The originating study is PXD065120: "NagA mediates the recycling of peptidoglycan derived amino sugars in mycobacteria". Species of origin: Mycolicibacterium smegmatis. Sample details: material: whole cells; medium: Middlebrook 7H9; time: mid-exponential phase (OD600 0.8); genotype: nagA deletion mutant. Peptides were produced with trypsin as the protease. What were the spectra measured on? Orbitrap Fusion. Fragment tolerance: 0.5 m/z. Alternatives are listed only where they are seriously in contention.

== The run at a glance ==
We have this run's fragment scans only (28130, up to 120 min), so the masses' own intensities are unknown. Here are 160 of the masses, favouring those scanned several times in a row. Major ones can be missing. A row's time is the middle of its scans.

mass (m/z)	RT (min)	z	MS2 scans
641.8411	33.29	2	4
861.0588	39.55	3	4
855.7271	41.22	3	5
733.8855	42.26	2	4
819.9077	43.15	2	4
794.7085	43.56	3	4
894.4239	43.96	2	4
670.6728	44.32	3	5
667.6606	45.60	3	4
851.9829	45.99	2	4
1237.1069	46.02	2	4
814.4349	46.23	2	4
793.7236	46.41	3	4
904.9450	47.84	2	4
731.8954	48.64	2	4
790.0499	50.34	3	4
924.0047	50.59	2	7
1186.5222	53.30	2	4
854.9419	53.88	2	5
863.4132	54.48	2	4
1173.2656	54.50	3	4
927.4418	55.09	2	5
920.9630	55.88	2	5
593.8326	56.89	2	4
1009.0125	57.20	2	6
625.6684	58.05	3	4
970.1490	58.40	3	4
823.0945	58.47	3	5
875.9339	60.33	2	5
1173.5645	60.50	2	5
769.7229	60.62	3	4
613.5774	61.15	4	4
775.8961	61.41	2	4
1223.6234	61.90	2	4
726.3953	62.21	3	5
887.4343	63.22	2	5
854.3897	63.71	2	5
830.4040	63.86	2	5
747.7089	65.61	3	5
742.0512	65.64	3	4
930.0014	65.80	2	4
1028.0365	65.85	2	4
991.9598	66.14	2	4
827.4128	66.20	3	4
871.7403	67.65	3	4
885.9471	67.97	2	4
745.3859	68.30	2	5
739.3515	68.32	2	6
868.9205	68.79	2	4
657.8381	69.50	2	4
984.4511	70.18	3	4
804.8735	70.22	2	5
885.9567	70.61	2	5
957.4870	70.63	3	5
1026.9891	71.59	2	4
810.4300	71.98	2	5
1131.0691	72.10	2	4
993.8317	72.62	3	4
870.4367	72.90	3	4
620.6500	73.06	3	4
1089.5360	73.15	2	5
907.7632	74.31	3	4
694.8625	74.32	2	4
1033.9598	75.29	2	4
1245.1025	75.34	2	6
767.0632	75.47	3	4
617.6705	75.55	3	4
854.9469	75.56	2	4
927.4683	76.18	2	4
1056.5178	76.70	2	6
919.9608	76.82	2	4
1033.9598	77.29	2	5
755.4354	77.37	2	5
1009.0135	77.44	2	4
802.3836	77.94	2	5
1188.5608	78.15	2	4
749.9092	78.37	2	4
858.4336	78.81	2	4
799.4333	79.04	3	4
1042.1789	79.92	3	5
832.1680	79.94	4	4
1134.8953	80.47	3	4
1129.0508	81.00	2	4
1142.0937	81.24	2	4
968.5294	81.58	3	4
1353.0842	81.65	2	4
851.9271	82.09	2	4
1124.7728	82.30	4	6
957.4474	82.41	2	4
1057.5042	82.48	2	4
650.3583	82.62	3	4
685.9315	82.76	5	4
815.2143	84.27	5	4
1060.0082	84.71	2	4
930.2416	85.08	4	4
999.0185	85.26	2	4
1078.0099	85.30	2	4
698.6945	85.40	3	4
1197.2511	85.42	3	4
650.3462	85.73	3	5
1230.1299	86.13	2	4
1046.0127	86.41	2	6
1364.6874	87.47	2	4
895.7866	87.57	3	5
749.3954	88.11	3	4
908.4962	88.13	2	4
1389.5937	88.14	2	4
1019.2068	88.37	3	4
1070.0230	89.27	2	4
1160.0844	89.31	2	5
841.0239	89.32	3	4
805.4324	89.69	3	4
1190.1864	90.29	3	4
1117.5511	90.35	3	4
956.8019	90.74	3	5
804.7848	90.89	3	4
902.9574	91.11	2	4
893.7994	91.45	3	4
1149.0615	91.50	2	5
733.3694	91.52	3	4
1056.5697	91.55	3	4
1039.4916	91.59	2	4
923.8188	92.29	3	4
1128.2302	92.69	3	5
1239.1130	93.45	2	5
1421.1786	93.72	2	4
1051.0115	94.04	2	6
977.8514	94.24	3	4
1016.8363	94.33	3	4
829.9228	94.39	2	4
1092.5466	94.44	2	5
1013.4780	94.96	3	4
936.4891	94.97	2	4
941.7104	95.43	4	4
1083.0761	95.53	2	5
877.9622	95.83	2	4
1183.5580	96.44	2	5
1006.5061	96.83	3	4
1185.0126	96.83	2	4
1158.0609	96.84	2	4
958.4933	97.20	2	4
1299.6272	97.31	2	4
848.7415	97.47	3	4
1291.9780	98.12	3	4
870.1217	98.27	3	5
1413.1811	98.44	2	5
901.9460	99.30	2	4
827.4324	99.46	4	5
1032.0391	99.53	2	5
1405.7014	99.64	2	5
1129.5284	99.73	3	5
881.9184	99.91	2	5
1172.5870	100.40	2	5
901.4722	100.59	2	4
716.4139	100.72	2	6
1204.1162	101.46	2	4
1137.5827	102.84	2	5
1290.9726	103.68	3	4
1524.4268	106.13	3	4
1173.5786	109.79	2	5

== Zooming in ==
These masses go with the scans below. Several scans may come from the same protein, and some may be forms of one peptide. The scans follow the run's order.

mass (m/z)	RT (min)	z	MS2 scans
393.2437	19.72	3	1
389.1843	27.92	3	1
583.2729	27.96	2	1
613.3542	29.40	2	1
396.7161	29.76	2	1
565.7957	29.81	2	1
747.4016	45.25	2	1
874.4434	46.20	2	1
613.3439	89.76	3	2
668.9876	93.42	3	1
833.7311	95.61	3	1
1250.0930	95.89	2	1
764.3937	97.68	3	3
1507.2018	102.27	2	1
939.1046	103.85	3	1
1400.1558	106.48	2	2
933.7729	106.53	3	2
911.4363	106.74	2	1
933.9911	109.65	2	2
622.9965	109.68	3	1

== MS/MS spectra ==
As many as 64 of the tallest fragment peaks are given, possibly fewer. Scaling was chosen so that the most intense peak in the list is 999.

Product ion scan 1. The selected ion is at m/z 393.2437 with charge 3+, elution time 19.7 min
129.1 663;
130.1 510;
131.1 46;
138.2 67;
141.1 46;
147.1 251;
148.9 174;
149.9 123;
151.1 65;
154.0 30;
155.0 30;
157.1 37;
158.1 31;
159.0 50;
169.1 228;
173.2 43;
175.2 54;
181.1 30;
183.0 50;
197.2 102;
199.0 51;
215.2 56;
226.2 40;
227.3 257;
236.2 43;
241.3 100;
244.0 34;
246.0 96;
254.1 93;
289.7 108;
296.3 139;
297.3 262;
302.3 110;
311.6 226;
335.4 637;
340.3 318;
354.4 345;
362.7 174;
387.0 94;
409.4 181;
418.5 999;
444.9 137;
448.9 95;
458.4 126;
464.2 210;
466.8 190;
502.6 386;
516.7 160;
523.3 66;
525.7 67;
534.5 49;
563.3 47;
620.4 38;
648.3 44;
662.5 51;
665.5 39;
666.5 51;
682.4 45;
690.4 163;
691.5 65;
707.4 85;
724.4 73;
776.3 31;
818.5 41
ID: RRPAPEKPVK
Posterior probability: 0.99
Protein: Small ribosomal subunit protein bS18B (rpsR2, A0R7F7)
Peak labels: {"a1 or y1-18": 129.1, "y1": 147.1, "b4^2": 241.3, "y2": 246.0, "b5^2": 289.7, "y6-18^2": 340.3, "b6^2": 354.4, "b7-18^2": 409.4, "b7^2": 418.5, "b4-17": 464.2, "b8^2": 466.8, "b9^2": 516.7, "b6": 707.4}

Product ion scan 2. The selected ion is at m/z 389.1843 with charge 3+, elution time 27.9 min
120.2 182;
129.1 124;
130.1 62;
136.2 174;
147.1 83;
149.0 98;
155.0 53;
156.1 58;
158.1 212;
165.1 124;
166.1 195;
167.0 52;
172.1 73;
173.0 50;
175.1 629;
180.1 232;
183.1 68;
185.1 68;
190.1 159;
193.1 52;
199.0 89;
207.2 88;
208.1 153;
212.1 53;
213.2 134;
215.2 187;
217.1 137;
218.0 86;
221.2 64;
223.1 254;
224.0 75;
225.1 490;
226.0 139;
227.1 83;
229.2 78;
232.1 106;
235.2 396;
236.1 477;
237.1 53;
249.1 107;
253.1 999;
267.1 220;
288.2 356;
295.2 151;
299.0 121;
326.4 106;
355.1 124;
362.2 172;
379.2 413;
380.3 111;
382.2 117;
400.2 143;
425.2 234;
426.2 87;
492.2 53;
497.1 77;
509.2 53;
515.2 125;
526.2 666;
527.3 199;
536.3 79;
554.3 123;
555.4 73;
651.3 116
ID: DHFDPEHLR
Posterior probability: 0.99
Protein: Putative Rieske 2Fe-2S iron-sulfur protein MSMEG_6410/MSMEI_6242 (MSMEG_6410, A0R635)
Peak labels: {"Imm-F": 120.2, "y1-17": 158.1, "y1": 175.1, "a2": 225.1, "b2-18": 235.2, "b4-18^2": 249.1, "b2": 253.1, "y2": 288.2, "y5^2": 326.4, "b3": 400.2, "y3": 425.2, "y3 M+1": 426.2, "b4-18": 497.1, "b4": 515.2, "y8^2": 526.2, "y4-18": 536.3, "y4": 554.3, "y5": 651.3}

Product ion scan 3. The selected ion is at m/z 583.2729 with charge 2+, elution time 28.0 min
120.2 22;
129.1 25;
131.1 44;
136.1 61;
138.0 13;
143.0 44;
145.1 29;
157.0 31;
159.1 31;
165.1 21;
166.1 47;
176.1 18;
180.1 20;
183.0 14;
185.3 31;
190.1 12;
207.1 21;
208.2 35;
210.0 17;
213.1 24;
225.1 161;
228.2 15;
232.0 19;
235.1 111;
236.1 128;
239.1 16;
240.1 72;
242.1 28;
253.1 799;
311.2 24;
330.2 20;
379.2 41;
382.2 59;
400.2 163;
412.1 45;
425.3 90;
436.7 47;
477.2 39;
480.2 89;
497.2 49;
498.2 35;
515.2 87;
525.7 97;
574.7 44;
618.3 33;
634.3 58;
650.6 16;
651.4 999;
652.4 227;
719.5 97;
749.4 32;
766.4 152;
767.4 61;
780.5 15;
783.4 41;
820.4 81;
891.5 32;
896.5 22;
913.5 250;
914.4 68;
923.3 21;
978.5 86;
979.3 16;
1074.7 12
Same neutral mass as scan 2, in a different charge state and at about the same time. Shared peaks include scan 2's b2, b3, b4, y3 and y5.
ID: DHFDPEHLR
Posterior probability: 0.99
Protein: Putative Rieske 2Fe-2S iron-sulfur protein MSMEG_6410/MSMEI_6242 (MSMEG_6410, A0R635)
Peak labels: {"Imm-F": 120.2, "a2": 225.1, "b2-18": 235.1, "b2-17": 236.1, "b2": 253.1, "b3-18": 382.2, "b3": 400.2, "y3": 425.3, "b4-18": 497.2, "b4": 515.2, "y8^2": 525.7, "y5-17": 634.3, "y5": 651.4, "y5 M+1": 652.4, "y6-17": 749.4, "y6": 766.4, "y6 M+1": 767.4, "y7-17": 896.5, "y7": 913.5, "y7 M+1": 914.4}

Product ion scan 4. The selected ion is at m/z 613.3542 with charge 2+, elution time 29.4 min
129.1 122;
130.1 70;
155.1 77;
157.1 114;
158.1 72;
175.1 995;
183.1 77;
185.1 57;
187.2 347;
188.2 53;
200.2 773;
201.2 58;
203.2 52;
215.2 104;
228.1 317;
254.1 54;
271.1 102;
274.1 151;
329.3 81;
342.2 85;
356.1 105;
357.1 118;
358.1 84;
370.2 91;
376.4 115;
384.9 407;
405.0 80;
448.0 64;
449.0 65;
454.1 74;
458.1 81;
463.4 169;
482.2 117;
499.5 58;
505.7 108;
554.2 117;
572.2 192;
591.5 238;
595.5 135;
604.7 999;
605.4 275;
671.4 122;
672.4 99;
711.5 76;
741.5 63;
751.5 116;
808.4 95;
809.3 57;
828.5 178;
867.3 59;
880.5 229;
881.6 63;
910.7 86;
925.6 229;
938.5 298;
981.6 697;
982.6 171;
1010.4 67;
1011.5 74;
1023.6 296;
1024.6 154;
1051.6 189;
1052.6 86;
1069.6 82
ID: NLTERPGVALR
Posterior probability: 0.99
Protein: Peptidase S9, prolyl oligopeptidase (MSMEG_4633, A0R158)
Peak labels: {"y1-18": 157.1, "y1": 175.1, "a2": 200.2, "b2": 228.1, "y2-17": 271.1, "b3": 329.3, "y3-17": 342.2, "y7^2 or b7^2": 384.9, "b4 or y4": 458.1, "prec-18^2": 604.7, "b6": 711.5, "y7-17 or b7-17": 751.5, "b8": 867.3, "y8-17": 880.5, "y8-17 M+1": 881.6, "b9": 938.5, "y9-17": 981.6, "y9-17 M+1": 982.6, "b10": 1051.6, "b10 M+1": 1052.6}

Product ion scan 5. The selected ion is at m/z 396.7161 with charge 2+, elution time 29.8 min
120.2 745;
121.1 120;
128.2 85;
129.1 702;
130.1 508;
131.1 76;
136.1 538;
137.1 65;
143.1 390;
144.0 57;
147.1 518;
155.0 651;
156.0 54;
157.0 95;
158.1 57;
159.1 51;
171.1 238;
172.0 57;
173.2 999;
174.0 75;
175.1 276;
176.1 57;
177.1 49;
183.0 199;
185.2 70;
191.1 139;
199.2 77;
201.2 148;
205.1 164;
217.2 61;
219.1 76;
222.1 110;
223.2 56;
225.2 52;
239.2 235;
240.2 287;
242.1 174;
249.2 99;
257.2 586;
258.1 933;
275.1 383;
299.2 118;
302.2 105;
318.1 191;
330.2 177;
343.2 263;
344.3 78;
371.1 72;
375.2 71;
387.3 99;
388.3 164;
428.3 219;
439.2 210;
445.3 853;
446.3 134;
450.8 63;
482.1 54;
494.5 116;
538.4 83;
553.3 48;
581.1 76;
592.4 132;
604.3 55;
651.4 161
ID: EAFGIQK
Posterior probability: 0.99
Protein: Putative Rieske 2Fe-2S iron-sulfur protein MSMEG_6410/MSMEI_6242 (MSMEG_6410, A0R635)
Peak labels: {"Imm-F": 120.2, "y1-18": 129.1, "y1": 147.1, "a2": 173.2, "b2-18": 183.0, "b2": 201.2, "y2-18": 257.2, "y2": 275.1, "b3-18": 330.2, "y3": 388.3, "y4-17": 428.3, "y4": 445.3, "y4 M+1": 446.3, "y5": 592.4}

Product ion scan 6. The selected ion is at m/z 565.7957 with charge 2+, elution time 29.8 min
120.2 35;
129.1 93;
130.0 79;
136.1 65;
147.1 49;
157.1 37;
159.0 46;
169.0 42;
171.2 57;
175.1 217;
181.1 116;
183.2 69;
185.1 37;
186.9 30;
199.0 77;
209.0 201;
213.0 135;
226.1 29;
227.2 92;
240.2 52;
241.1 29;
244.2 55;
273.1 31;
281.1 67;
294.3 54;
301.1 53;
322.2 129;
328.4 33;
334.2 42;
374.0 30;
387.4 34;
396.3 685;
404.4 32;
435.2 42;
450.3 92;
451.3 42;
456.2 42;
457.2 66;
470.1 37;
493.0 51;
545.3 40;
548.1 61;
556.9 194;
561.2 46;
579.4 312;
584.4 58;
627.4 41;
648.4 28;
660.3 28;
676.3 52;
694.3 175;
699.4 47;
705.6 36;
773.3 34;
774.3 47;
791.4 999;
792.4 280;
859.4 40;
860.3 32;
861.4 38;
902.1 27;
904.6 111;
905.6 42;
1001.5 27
ID: EPIPDEKFR
Posterior probability: 0.99
Protein: Putative Rieske 2Fe-2S iron-sulfur protein MSMEG_6410/MSMEI_6242 (MSMEG_6410, A0R635)
Peak labels: {"Imm-F": 120.2, "y1-18": 157.1, "y1": 175.1, "a2": 199.0, "b2-18": 209.0, "b2": 227.2, "y2 or b3-18": 322.2, "y6^2": 396.3, "y3": 450.3, "prec-18^2": 556.9, "y4": 579.4, "y5": 694.3, "y6": 791.4, "y7": 904.6, "y7 M+1": 905.6, "y8": 1001.5}

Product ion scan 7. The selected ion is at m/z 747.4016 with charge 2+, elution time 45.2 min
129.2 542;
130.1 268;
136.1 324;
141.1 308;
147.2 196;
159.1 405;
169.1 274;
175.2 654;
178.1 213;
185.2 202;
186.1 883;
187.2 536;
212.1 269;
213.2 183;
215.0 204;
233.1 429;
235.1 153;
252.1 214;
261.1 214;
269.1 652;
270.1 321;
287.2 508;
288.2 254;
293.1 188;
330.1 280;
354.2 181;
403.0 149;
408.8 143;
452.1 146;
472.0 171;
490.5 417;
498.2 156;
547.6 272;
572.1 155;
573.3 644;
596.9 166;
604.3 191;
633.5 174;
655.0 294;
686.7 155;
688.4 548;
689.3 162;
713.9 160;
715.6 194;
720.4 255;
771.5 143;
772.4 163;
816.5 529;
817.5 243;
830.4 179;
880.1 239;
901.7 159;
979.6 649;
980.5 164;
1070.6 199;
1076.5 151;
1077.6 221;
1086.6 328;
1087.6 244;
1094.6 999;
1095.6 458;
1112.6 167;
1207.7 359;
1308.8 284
ID: GQTIDYKDTALLR
Posterior probability: 0.99
Protein: Small ribosomal subunit protein bS18B (rpsR2, A0R7F7)
Peak labels: {"Imm-Y": 136.1, "b2-17": 169.1, "y1": 175.2, "b2": 186.1, "b3-18": 269.1, "b3": 287.2, "y2": 288.2, "y7^2": 408.8, "y8^2": 490.5, "b5-17": 498.2, "y5": 573.3, "y10^2 or b11^2": 604.3, "y11^2": 655.0, "y6": 688.4, "y6 M+1": 689.3, "y7": 816.5, "y7 M+1": 817.5, "y8": 979.6, "y8 M+1": 980.5, "b10-17": 1076.5, "y9-17": 1077.6, "y9": 1094.6, "y9 M+1": 1095.6, "y10": 1207.7, "y11": 1308.8}

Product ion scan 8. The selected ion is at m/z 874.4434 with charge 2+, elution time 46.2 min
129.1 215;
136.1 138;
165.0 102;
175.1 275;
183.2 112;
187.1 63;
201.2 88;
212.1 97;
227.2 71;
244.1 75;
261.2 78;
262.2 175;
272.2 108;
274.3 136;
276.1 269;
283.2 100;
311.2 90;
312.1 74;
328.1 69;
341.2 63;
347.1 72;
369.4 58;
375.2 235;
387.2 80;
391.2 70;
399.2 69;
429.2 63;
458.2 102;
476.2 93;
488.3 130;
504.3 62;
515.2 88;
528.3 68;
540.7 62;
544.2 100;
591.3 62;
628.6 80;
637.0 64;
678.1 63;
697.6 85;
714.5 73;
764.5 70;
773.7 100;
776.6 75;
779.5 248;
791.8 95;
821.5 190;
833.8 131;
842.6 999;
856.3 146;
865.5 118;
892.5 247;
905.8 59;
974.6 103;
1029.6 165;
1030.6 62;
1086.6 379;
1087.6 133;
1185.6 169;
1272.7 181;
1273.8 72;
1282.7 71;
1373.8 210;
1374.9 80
ID: M(ox)QVTSVGHAGFLIESR
Posterior probability: 0.99
Protein: Putative Rieske 2Fe-2S iron-sulfur protein MSMEG_6410/MSMEI_6242 (MSMEG_6410, A0R635)
Peak labels: {"y1": 175.1, "y2-18": 244.1, "y2": 262.2, "b2": 276.1, "a3": 347.1, "b3": 375.2, "y3": 391.2, "b4-18": 458.2, "b4": 476.2, "y4": 504.3, "y9^2": 515.2, "y12^2": 637.0, "y6": 764.5, "y7": 821.5, "prec-18^2": 865.5, "y8": 892.5, "y9": 1029.6, "y9 M+1": 1030.6, "y10": 1086.6, "y10 M+1": 1087.6, "y11": 1185.6, "y12": 1272.7, "y12 M+1": 1273.8, "y13": 1373.8, "y13 M+1": 1374.9}

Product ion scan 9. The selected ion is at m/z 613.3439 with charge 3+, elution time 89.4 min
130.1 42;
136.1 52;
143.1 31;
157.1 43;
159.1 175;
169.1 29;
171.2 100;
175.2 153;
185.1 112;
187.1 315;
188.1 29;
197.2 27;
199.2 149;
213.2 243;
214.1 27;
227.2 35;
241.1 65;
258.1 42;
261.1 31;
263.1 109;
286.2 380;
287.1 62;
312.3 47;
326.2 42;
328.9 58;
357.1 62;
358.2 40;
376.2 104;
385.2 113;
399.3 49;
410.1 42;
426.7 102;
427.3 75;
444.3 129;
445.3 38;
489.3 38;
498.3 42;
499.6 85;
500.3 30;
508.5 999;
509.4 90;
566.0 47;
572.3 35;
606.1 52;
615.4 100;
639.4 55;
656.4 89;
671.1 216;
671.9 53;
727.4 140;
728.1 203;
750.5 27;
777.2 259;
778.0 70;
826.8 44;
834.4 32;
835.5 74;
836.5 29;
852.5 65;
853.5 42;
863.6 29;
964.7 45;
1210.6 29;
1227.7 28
ID: DAVVLLPDYPVPDLRR
Posterior probability: 0.99
Protein: Putative Rieske 2Fe-2S iron-sulfur protein MSMEG_6410/MSMEI_6242 (MSMEG_6410, A0R635)
Peak labels: {"Imm-Y": 136.1, "y1-18": 157.1, "a2": 159.1, "b2-18": 169.1, "y1": 175.2, "b2": 187.1, "a3": 258.1, "b3": 286.2, "y5^2": 328.9, "b4": 385.2, "y7^2": 426.7, "y3": 444.3, "y3 M+1": 445.3, "b5": 498.3, "y8^2": 508.5, "y9^2": 566.0, "y5-17": 639.4, "y5": 656.4, "y11^2": 671.1, "y12^2": 727.4, "y13^2": 777.2, "y7-18": 834.4, "y7-17": 835.5, "y7-17 M+1": 836.5, "y7": 852.5, "y7 M+1": 853.5, "y10-17": 1210.6, "y10": 1227.7}

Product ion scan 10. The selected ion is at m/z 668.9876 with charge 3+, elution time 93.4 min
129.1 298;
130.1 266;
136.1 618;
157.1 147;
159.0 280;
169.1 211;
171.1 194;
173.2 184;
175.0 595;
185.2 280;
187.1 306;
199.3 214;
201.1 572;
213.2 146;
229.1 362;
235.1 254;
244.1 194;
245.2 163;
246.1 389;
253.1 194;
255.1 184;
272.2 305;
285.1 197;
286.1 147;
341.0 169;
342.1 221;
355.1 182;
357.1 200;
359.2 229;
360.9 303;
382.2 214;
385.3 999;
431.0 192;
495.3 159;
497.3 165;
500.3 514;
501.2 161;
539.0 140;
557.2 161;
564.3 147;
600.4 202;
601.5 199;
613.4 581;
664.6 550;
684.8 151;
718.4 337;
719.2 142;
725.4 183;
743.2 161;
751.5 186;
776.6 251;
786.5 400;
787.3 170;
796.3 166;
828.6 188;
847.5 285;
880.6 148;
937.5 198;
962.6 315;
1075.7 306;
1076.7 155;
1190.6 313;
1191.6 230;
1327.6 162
ID: MNSTPFHDLDAYLDLPR
Posterior probability: 0.99
Protein: Peptidase S9, prolyl oligopeptidase (MSMEG_4633, A0R158)
Peak labels: {"Imm-Y": 136.1, "y1-18": 157.1, "y1": 175.0, "b2-17": 229.1, "b2": 246.1, "y2": 272.2, "y3": 385.3, "y4": 500.3, "y4 M+1": 501.2, "y5": 613.4, "y11^2": 664.6, "y6": 776.6, "y13^2": 786.5, "y7": 847.5, "y15^2": 880.6, "y16^2": 937.5, "y8": 962.6, "y9": 1075.7, "y9 M+1": 1076.7, "y10": 1190.6, "y10 M+1": 1191.6, "y11": 1327.6}

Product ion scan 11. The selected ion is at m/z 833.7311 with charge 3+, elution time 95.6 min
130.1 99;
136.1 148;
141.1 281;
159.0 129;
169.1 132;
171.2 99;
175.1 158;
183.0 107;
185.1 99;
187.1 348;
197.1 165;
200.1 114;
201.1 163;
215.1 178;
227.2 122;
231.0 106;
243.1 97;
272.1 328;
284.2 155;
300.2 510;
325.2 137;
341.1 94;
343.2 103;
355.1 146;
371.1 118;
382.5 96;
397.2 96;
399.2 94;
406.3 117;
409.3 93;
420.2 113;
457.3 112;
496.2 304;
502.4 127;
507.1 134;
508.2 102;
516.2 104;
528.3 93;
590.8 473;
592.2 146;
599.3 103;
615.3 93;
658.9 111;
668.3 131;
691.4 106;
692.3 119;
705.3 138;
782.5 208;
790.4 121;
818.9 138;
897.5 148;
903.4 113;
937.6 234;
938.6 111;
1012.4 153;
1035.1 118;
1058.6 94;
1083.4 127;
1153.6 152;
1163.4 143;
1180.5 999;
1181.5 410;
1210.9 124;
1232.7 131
ID: LWYELLTESALPADDNGDSPHR
Posterior probability: 0.99
Protein: Peptidase S9, prolyl oligopeptidase (MSMEG_4633, A0R158)
Peak labels: {"Imm-Y": 136.1, "Imm-W": 159.0, "y1": 175.1, "a2": 272.1, "b2": 300.2, "y3": 409.3, "y4": 496.2, "y11^2": 590.8, "b4": 592.2, "y17^3": 599.3, "y6": 668.3, "b5": 705.3, "y7": 782.5, "y8": 897.5, "y9": 1012.4, "y10": 1083.4, "b21^2 or y11-17": 1163.4, "y11": 1180.5, "y11 M+1": 1181.5}

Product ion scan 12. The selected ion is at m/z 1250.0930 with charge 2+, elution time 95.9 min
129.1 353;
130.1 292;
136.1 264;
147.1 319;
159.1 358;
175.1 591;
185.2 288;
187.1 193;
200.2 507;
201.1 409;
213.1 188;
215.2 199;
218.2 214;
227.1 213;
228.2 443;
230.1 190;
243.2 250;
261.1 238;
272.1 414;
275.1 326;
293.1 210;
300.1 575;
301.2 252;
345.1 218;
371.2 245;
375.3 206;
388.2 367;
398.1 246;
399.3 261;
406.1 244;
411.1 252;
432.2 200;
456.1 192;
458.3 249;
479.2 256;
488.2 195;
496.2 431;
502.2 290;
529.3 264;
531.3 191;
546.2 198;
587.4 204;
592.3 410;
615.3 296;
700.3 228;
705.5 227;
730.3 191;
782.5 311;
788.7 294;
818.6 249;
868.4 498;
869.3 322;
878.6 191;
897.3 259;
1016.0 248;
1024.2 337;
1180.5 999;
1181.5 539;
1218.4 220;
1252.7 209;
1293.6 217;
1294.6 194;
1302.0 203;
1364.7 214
Same neutral mass as scan 11, at another charge and at about the same time. Shared peaks include scan 11's b2, b4, y1, y4, y7, y8 and y11.
ID: LWYELLTESALPADDNGDSPHR
Posterior probability: 0.99
Protein: Peptidase S9, prolyl oligopeptidase (MSMEG_4633, A0R158)
Peak labels: {"Imm-Y": 136.1, "Imm-W": 159.1, "y1": 175.1, "a2": 272.1, "b2": 300.1, "y4-17": 479.2, "y4": 496.2, "b4": 592.3, "y7": 782.5, "b6": 818.6, "y8": 897.3, "y11": 1180.5, "y11 M+1": 1181.5, "y12": 1293.6, "y12 M+1": 1294.6, "y13": 1364.7}

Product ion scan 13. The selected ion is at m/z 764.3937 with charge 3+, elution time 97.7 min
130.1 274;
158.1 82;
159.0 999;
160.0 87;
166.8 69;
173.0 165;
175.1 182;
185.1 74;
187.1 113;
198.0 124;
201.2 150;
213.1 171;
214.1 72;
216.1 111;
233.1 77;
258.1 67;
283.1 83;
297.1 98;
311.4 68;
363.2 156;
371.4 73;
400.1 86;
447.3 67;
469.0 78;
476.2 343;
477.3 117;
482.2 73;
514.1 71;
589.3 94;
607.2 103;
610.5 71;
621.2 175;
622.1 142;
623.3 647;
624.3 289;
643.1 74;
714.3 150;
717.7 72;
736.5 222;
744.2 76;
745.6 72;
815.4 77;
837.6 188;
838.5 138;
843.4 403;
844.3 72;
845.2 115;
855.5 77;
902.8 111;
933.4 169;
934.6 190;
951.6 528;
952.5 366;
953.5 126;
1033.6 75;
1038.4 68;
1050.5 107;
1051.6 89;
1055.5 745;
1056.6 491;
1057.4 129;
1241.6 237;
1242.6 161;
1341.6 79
ID: TVLRDEEPDWVNTIFLSTR
Posterior probability: 0.99
Protein: Putative Rieske 2Fe-2S iron-sulfur protein MSMEG_6410/MSMEI_6242 (MSMEG_6410, A0R635)
Peak labels: {"y1-17": 158.1, "Imm-W": 159.0, "a2": 173.0, "y1": 175.1, "b2": 201.2, "y2-18": 258.1, "y3": 363.2, "y4": 476.2, "y4 M+1": 477.3, "b10^2": 621.2, "y5": 623.3, "y5 M+1": 624.3, "b6": 714.3, "y6": 736.5, "a7": 815.4, "y7": 837.6, "b7": 843.4, "b7 M+1": 844.3, "y8-18": 933.4, "y8-17": 934.6, "y8": 951.6, "y8 M+1": 952.5, "y9-17": 1033.6, "b9-17": 1038.4, "y9": 1050.5, "y9 M+1": 1051.6, "b9": 1055.5, "b9 M+1": 1056.6, "b10": 1241.6, "b10 M+1": 1242.6}

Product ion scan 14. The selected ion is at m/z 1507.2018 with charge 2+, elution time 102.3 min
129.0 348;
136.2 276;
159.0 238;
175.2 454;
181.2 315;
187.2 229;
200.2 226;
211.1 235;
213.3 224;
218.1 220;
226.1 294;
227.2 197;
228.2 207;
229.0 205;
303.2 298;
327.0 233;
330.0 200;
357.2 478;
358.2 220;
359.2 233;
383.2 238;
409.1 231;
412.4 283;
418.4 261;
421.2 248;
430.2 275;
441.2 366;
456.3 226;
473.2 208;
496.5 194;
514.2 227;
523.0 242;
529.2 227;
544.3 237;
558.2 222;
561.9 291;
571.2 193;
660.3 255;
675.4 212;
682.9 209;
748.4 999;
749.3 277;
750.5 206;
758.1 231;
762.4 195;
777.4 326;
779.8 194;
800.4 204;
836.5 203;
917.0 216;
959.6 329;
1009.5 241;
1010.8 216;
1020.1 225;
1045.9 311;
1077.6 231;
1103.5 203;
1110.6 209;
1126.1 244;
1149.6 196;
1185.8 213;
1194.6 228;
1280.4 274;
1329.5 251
ID: IAYADGWFAEAHDDSSSITLDGFQIQR
Posterior probability: 0.90
Protein: Putative Rieske 2Fe-2S iron-sulfur protein MSMEG_6410/MSMEI_6242 (MSMEG_6410, A0R635)
Peak labels: {"Imm-Y": 136.2, "Imm-W": 159.0, "y1": 175.2, "y2": 303.2, "y4": 544.3, "y6": 748.4, "b7": 777.4, "y19^2": 1045.9, "y9": 1077.6}

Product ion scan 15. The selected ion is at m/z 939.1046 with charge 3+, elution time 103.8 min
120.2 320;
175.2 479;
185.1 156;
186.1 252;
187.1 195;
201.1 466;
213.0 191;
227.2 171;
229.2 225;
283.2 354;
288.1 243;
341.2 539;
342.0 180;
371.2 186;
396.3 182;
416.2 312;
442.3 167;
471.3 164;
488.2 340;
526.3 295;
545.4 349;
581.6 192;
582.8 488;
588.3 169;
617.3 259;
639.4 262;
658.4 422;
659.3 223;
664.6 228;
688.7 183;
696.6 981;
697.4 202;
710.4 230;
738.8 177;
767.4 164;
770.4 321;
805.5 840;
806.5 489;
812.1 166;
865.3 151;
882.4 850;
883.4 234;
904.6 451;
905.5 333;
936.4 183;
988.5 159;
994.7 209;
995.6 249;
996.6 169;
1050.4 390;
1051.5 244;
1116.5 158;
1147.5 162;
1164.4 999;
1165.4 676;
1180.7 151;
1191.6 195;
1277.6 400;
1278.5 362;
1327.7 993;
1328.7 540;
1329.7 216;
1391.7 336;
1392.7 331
ID: DLNDDHGDPANIFPDQM(ox)VFLEQLR
Posterior probability: 0.99
Protein: Putative Rieske 2Fe-2S iron-sulfur protein MSMEG_6410/MSMEI_6242 (MSMEG_6410, A0R635)
Peak labels: {"Imm-F": 120.2, "y1": 175.2, "a2": 201.1, "b2": 229.2, "y2": 288.1, "y3": 416.2, "y4": 545.4, "b11^2": 582.8, "b12^2": 639.4, "y5": 658.4, "y5 M+1": 659.3, "y11^2": 696.6, "b6": 710.4, "b7": 767.4, "y6": 805.5, "y6 M+1": 806.5, "b8-17": 865.3, "b8": 882.4, "b8 M+1": 883.4, "y7": 904.6, "y7 M+1": 905.5, "b10": 1050.4, "b11-17": 1147.5, "b11": 1164.4, "b11 M+1": 1165.4, "b21-18^2": 1191.6, "b12": 1277.6, "b12 M+1": 1278.5, "y11": 1391.7, "y11 M+1": 1392.7}

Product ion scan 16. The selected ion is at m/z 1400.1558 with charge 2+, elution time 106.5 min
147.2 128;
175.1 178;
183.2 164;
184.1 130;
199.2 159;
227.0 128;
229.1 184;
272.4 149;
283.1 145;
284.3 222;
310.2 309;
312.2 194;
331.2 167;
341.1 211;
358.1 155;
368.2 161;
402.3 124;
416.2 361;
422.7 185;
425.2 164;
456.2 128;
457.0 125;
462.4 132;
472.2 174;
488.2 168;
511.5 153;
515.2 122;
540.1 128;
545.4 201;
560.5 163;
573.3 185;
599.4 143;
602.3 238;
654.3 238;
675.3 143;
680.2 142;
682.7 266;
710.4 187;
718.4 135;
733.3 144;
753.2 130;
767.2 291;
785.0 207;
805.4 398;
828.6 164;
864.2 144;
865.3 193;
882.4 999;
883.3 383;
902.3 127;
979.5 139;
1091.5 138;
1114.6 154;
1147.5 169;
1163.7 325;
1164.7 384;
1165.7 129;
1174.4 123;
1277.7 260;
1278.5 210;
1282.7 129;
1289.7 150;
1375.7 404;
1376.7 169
Relative to scan 15, the neutral mass is about 15.99 Da lighter. The peaks in common include scan 15's b6, b7, b8, b11, y1, y3, y4 and y6. Moved by the same mass: that scan's y11 to 1375.7.
ID: DLNDDHGDPANIFPDQMVFLEQLR
Posterior probability: 0.99
Protein: Putative Rieske 2Fe-2S iron-sulfur protein MSMEG_6410/MSMEI_6242 (MSMEG_6410, A0R635)
Peak labels: {"y1": 175.1, "b2": 229.1, "y3": 416.2, "y4": 545.4, "b5": 573.3, "b6": 710.4, "b7": 767.2, "y6": 805.4, "b8-18": 864.2, "b8-17": 865.3, "b8": 882.4, "b8 M+1": 883.3, "b9": 979.5, "b11-17": 1147.5, "y9": 1163.7, "b11": 1164.7, "b11 M+1": 1165.7, "y11": 1375.7, "y11 M+1": 1376.7}

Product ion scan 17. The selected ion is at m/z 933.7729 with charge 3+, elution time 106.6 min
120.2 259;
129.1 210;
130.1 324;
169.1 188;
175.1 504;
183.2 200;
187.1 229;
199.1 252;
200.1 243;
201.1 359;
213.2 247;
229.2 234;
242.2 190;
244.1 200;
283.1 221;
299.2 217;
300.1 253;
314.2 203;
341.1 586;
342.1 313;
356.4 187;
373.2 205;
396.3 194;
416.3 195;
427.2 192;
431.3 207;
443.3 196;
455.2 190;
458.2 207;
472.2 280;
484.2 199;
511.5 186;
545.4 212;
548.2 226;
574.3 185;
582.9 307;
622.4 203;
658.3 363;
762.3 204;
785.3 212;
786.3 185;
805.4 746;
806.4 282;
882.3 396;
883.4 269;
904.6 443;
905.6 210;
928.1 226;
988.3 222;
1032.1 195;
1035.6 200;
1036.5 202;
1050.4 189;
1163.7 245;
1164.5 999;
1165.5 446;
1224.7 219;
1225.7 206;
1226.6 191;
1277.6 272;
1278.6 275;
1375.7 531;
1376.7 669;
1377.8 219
The same neutral mass as scan 16, in a different charge state and at about the same time. Recurring here: scan 16's b8, b11, y1, y3, y4, y6, y9 and y11.
ID: DLNDDHGDPANIFPDQMVFLEQLR
Posterior probability: 0.99
Protein: Putative Rieske 2Fe-2S iron-sulfur protein MSMEG_6410/MSMEI_6242 (MSMEG_6410, A0R635)
Peak labels: {"Imm-F": 120.2, "y1": 175.1, "a2": 201.1, "b2": 229.2, "y3": 416.3, "b4": 458.2, "y4": 545.4, "b11^2": 582.9, "y5": 658.3, "y12^2": 762.3, "y6": 805.4, "y6 M+1": 806.4, "b8": 882.3, "b8 M+1": 883.4, "y7": 904.6, "y7 M+1": 905.6, "prec-18^3": 928.1, "y8": 1035.6, "b10": 1050.4, "y9": 1163.7, "b11": 1164.5, "b11 M+1": 1165.5, "y10": 1278.6, "y11": 1375.7}

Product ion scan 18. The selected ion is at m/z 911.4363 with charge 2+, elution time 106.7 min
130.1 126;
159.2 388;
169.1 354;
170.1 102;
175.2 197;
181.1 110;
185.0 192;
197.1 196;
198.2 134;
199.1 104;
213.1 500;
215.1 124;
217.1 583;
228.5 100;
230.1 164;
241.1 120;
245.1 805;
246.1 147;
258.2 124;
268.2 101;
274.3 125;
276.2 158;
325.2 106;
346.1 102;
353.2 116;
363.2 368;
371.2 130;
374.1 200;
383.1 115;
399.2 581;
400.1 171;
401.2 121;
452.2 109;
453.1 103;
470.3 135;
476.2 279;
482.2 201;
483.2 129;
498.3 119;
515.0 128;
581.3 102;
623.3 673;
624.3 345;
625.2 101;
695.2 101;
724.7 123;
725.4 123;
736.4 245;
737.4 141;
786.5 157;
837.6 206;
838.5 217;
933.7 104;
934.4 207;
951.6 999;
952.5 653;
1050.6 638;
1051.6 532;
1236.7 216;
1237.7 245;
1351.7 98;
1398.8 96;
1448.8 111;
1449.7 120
Relative to scan 13, this peptide measures about 469.30 Da lighter. Recurring here: scan 13's y1, y3, y4, y5, y6, y7, y8 and y9. Moved by the same mass: that scan's b6 to 245.1 (b2 here), b7 to 374.1 (b3 here).
ID: DEEPDWVNTIFLSTR
Posterior probability: 0.99
Protein: Putative Rieske 2Fe-2S iron-sulfur protein MSMEG_6410/MSMEI_6242 (MSMEG_6410, A0R635)
Peak labels: {"Imm-W": 159.2, "y1": 175.2, "a2": 217.1, "b2": 245.1, "y2-18": 258.2, "y2": 276.2, "a3": 346.1, "y3": 363.2, "b3": 374.1, "y4": 476.2, "y5": 623.3, "y5 M+1": 624.3, "y6": 736.4, "y6 M+1": 737.4, "y7": 837.6, "y8": 951.6, "y8 M+1": 952.5, "y9": 1050.6, "y9 M+1": 1051.6, "y10": 1236.7, "y11": 1351.7, "y12": 1448.8, "y12 M+1": 1449.7}

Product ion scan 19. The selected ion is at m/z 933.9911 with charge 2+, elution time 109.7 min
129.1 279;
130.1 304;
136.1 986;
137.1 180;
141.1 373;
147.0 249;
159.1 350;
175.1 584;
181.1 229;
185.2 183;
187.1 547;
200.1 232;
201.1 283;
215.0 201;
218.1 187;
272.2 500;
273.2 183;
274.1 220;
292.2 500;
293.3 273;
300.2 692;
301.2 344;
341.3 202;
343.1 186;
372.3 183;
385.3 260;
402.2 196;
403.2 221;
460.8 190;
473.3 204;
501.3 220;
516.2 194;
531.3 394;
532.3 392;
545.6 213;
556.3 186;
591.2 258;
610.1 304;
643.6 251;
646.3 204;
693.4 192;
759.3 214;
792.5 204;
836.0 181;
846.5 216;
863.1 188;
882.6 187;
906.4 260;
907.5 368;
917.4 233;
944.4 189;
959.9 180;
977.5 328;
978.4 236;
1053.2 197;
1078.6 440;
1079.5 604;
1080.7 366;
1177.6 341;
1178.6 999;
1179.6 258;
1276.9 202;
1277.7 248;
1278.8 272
ID: LWYQVVTAFLDENLR
Posterior probability: 0.99
Protein: Peptidase S9, prolyl oligopeptidase (MSMEG_4633, A0R158)
Peak labels: {"Imm-Y": 136.1, "Imm-W": 159.1, "y1": 175.1, "a2": 272.2, "b2": 300.2, "y3-17": 385.3, "y3": 402.2, "y4": 531.3, "b4": 591.2, "y5": 646.3, "y6": 759.3, "y7": 906.4, "y8": 977.5, "y8 M+1": 978.4, "y9": 1078.6, "y10": 1177.6}

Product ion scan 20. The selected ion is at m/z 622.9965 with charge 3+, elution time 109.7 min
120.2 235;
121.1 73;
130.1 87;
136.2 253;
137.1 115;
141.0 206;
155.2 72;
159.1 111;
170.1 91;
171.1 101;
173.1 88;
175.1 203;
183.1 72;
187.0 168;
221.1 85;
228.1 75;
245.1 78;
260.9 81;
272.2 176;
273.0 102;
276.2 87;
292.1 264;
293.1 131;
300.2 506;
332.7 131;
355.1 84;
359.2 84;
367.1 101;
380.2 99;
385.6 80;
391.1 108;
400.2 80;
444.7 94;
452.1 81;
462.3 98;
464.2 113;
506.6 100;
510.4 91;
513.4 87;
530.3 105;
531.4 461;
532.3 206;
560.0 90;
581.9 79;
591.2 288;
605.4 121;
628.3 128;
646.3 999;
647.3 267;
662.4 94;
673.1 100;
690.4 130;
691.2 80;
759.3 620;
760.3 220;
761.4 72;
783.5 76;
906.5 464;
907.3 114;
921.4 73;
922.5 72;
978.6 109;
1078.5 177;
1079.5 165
The same neutral mass as scan 19, at another charge and at about the same time. Shared peaks include scan 19's b2, b4, y1, y4, y5, y6, y7 and y9.
ID: LWYQVVTAFLDENLR
Posterior probability: 0.99
Protein: Peptidase S9, prolyl oligopeptidase (MSMEG_4633, A0R158)
Peak labels: {"Imm-F": 120.2, "Imm-Y": 136.2, "Imm-W": 159.1, "y1": 175.1, "a2": 272.2, "b2": 300.2, "y6^2": 380.2, "y4": 531.4, "y4 M+1": 532.3, "b4": 591.2, "y5-18": 628.3, "y5": 646.3, "y5 M+1": 647.3, "a5": 662.4, "b5": 690.4, "y6": 759.3, "y6 M+1": 760.3, "y7": 906.5, "y7 M+1": 907.3, "y9": 1078.5}

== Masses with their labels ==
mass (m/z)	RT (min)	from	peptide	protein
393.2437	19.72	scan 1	RRPAPEKPVK	rpsR2
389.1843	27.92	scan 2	DHFDPEHLR	MSMEG_6410
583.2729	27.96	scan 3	DHFDPEHLR	MSMEG_6410
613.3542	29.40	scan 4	NLTERPGVALR	Peptidase S9, prolyl oligopeptidase (A0R158)
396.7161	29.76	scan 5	EAFGIQK	MSMEG_6410
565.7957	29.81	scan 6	EPIPDEKFR	MSMEG_6410
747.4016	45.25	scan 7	GQTIDYKDTALLR	rpsR2
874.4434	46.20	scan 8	M(ox)QVTSVGHAGFLIESR	MSMEG_6410
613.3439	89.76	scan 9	DAVVLLPDYPVPDLRR	MSMEG_6410
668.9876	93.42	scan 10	MNSTPFHDLDAYLDLPR	Peptidase S9, prolyl oligopeptidase (A0R158)
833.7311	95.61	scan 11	LWYELLTESALPADDNGDSPHR	Peptidase S9, prolyl oligopeptidase (A0R158)
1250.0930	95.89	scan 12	LWYELLTESALPADDNGDSPHR	Peptidase S9, prolyl oligopeptidase (A0R158)
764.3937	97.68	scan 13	TVLRDEEPDWVNTIFLSTR	MSMEG_6410
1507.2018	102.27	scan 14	IAYADGWFAEAHDDSSSITLDGFQIQR	MSMEG_6410
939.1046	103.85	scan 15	DLNDDHGDPANIFPDQM(ox)VFLEQLR	MSMEG_6410
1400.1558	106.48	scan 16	DLNDDHGDPANIFPDQMVFLEQLR	MSMEG_6410
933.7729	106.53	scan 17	DLNDDHGDPANIFPDQMVFLEQLR	MSMEG_6410
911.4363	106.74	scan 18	DEEPDWVNTIFLSTR	MSMEG_6410
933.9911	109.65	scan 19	LWYQVVTAFLDENLR	Peptidase S9, prolyl oligopeptidase (A0R158)
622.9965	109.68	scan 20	LWYQVVTAFLDENLR	Peptidase S9, prolyl oligopeptidase (A0R158)

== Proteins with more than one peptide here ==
- Scans 1 and 7: 2 peptides of Small ribosomal subunit protein bS18B (rpsR2, A0R7F7). These scans cover residues 7-16 and 27-39 of its 84 residues.
- Scans 2, 3, 5, 6, 8, 9, 13, 14, 15, 16, 17 and 18: 9 peptides of Putative Rieske 2Fe-2S iron-sulfur protein MSMEG_6410/MSMEI_6242 (MSMEG_6410, A0R635). These scans cover residues 1-16, 62-70, 76-91, 194-200, 236-259, 380-388, 400-418 and 443-469 of its 518 residues.
- Scans 4, 10, 11, 12, 19 and 20: 4 peptides of Peptidase S9, prolyl oligopeptidase (MSMEG_4633, A0R158). These scans cover residues 1-17, 190-200, 598-619 and 638-652 of its 663 residues.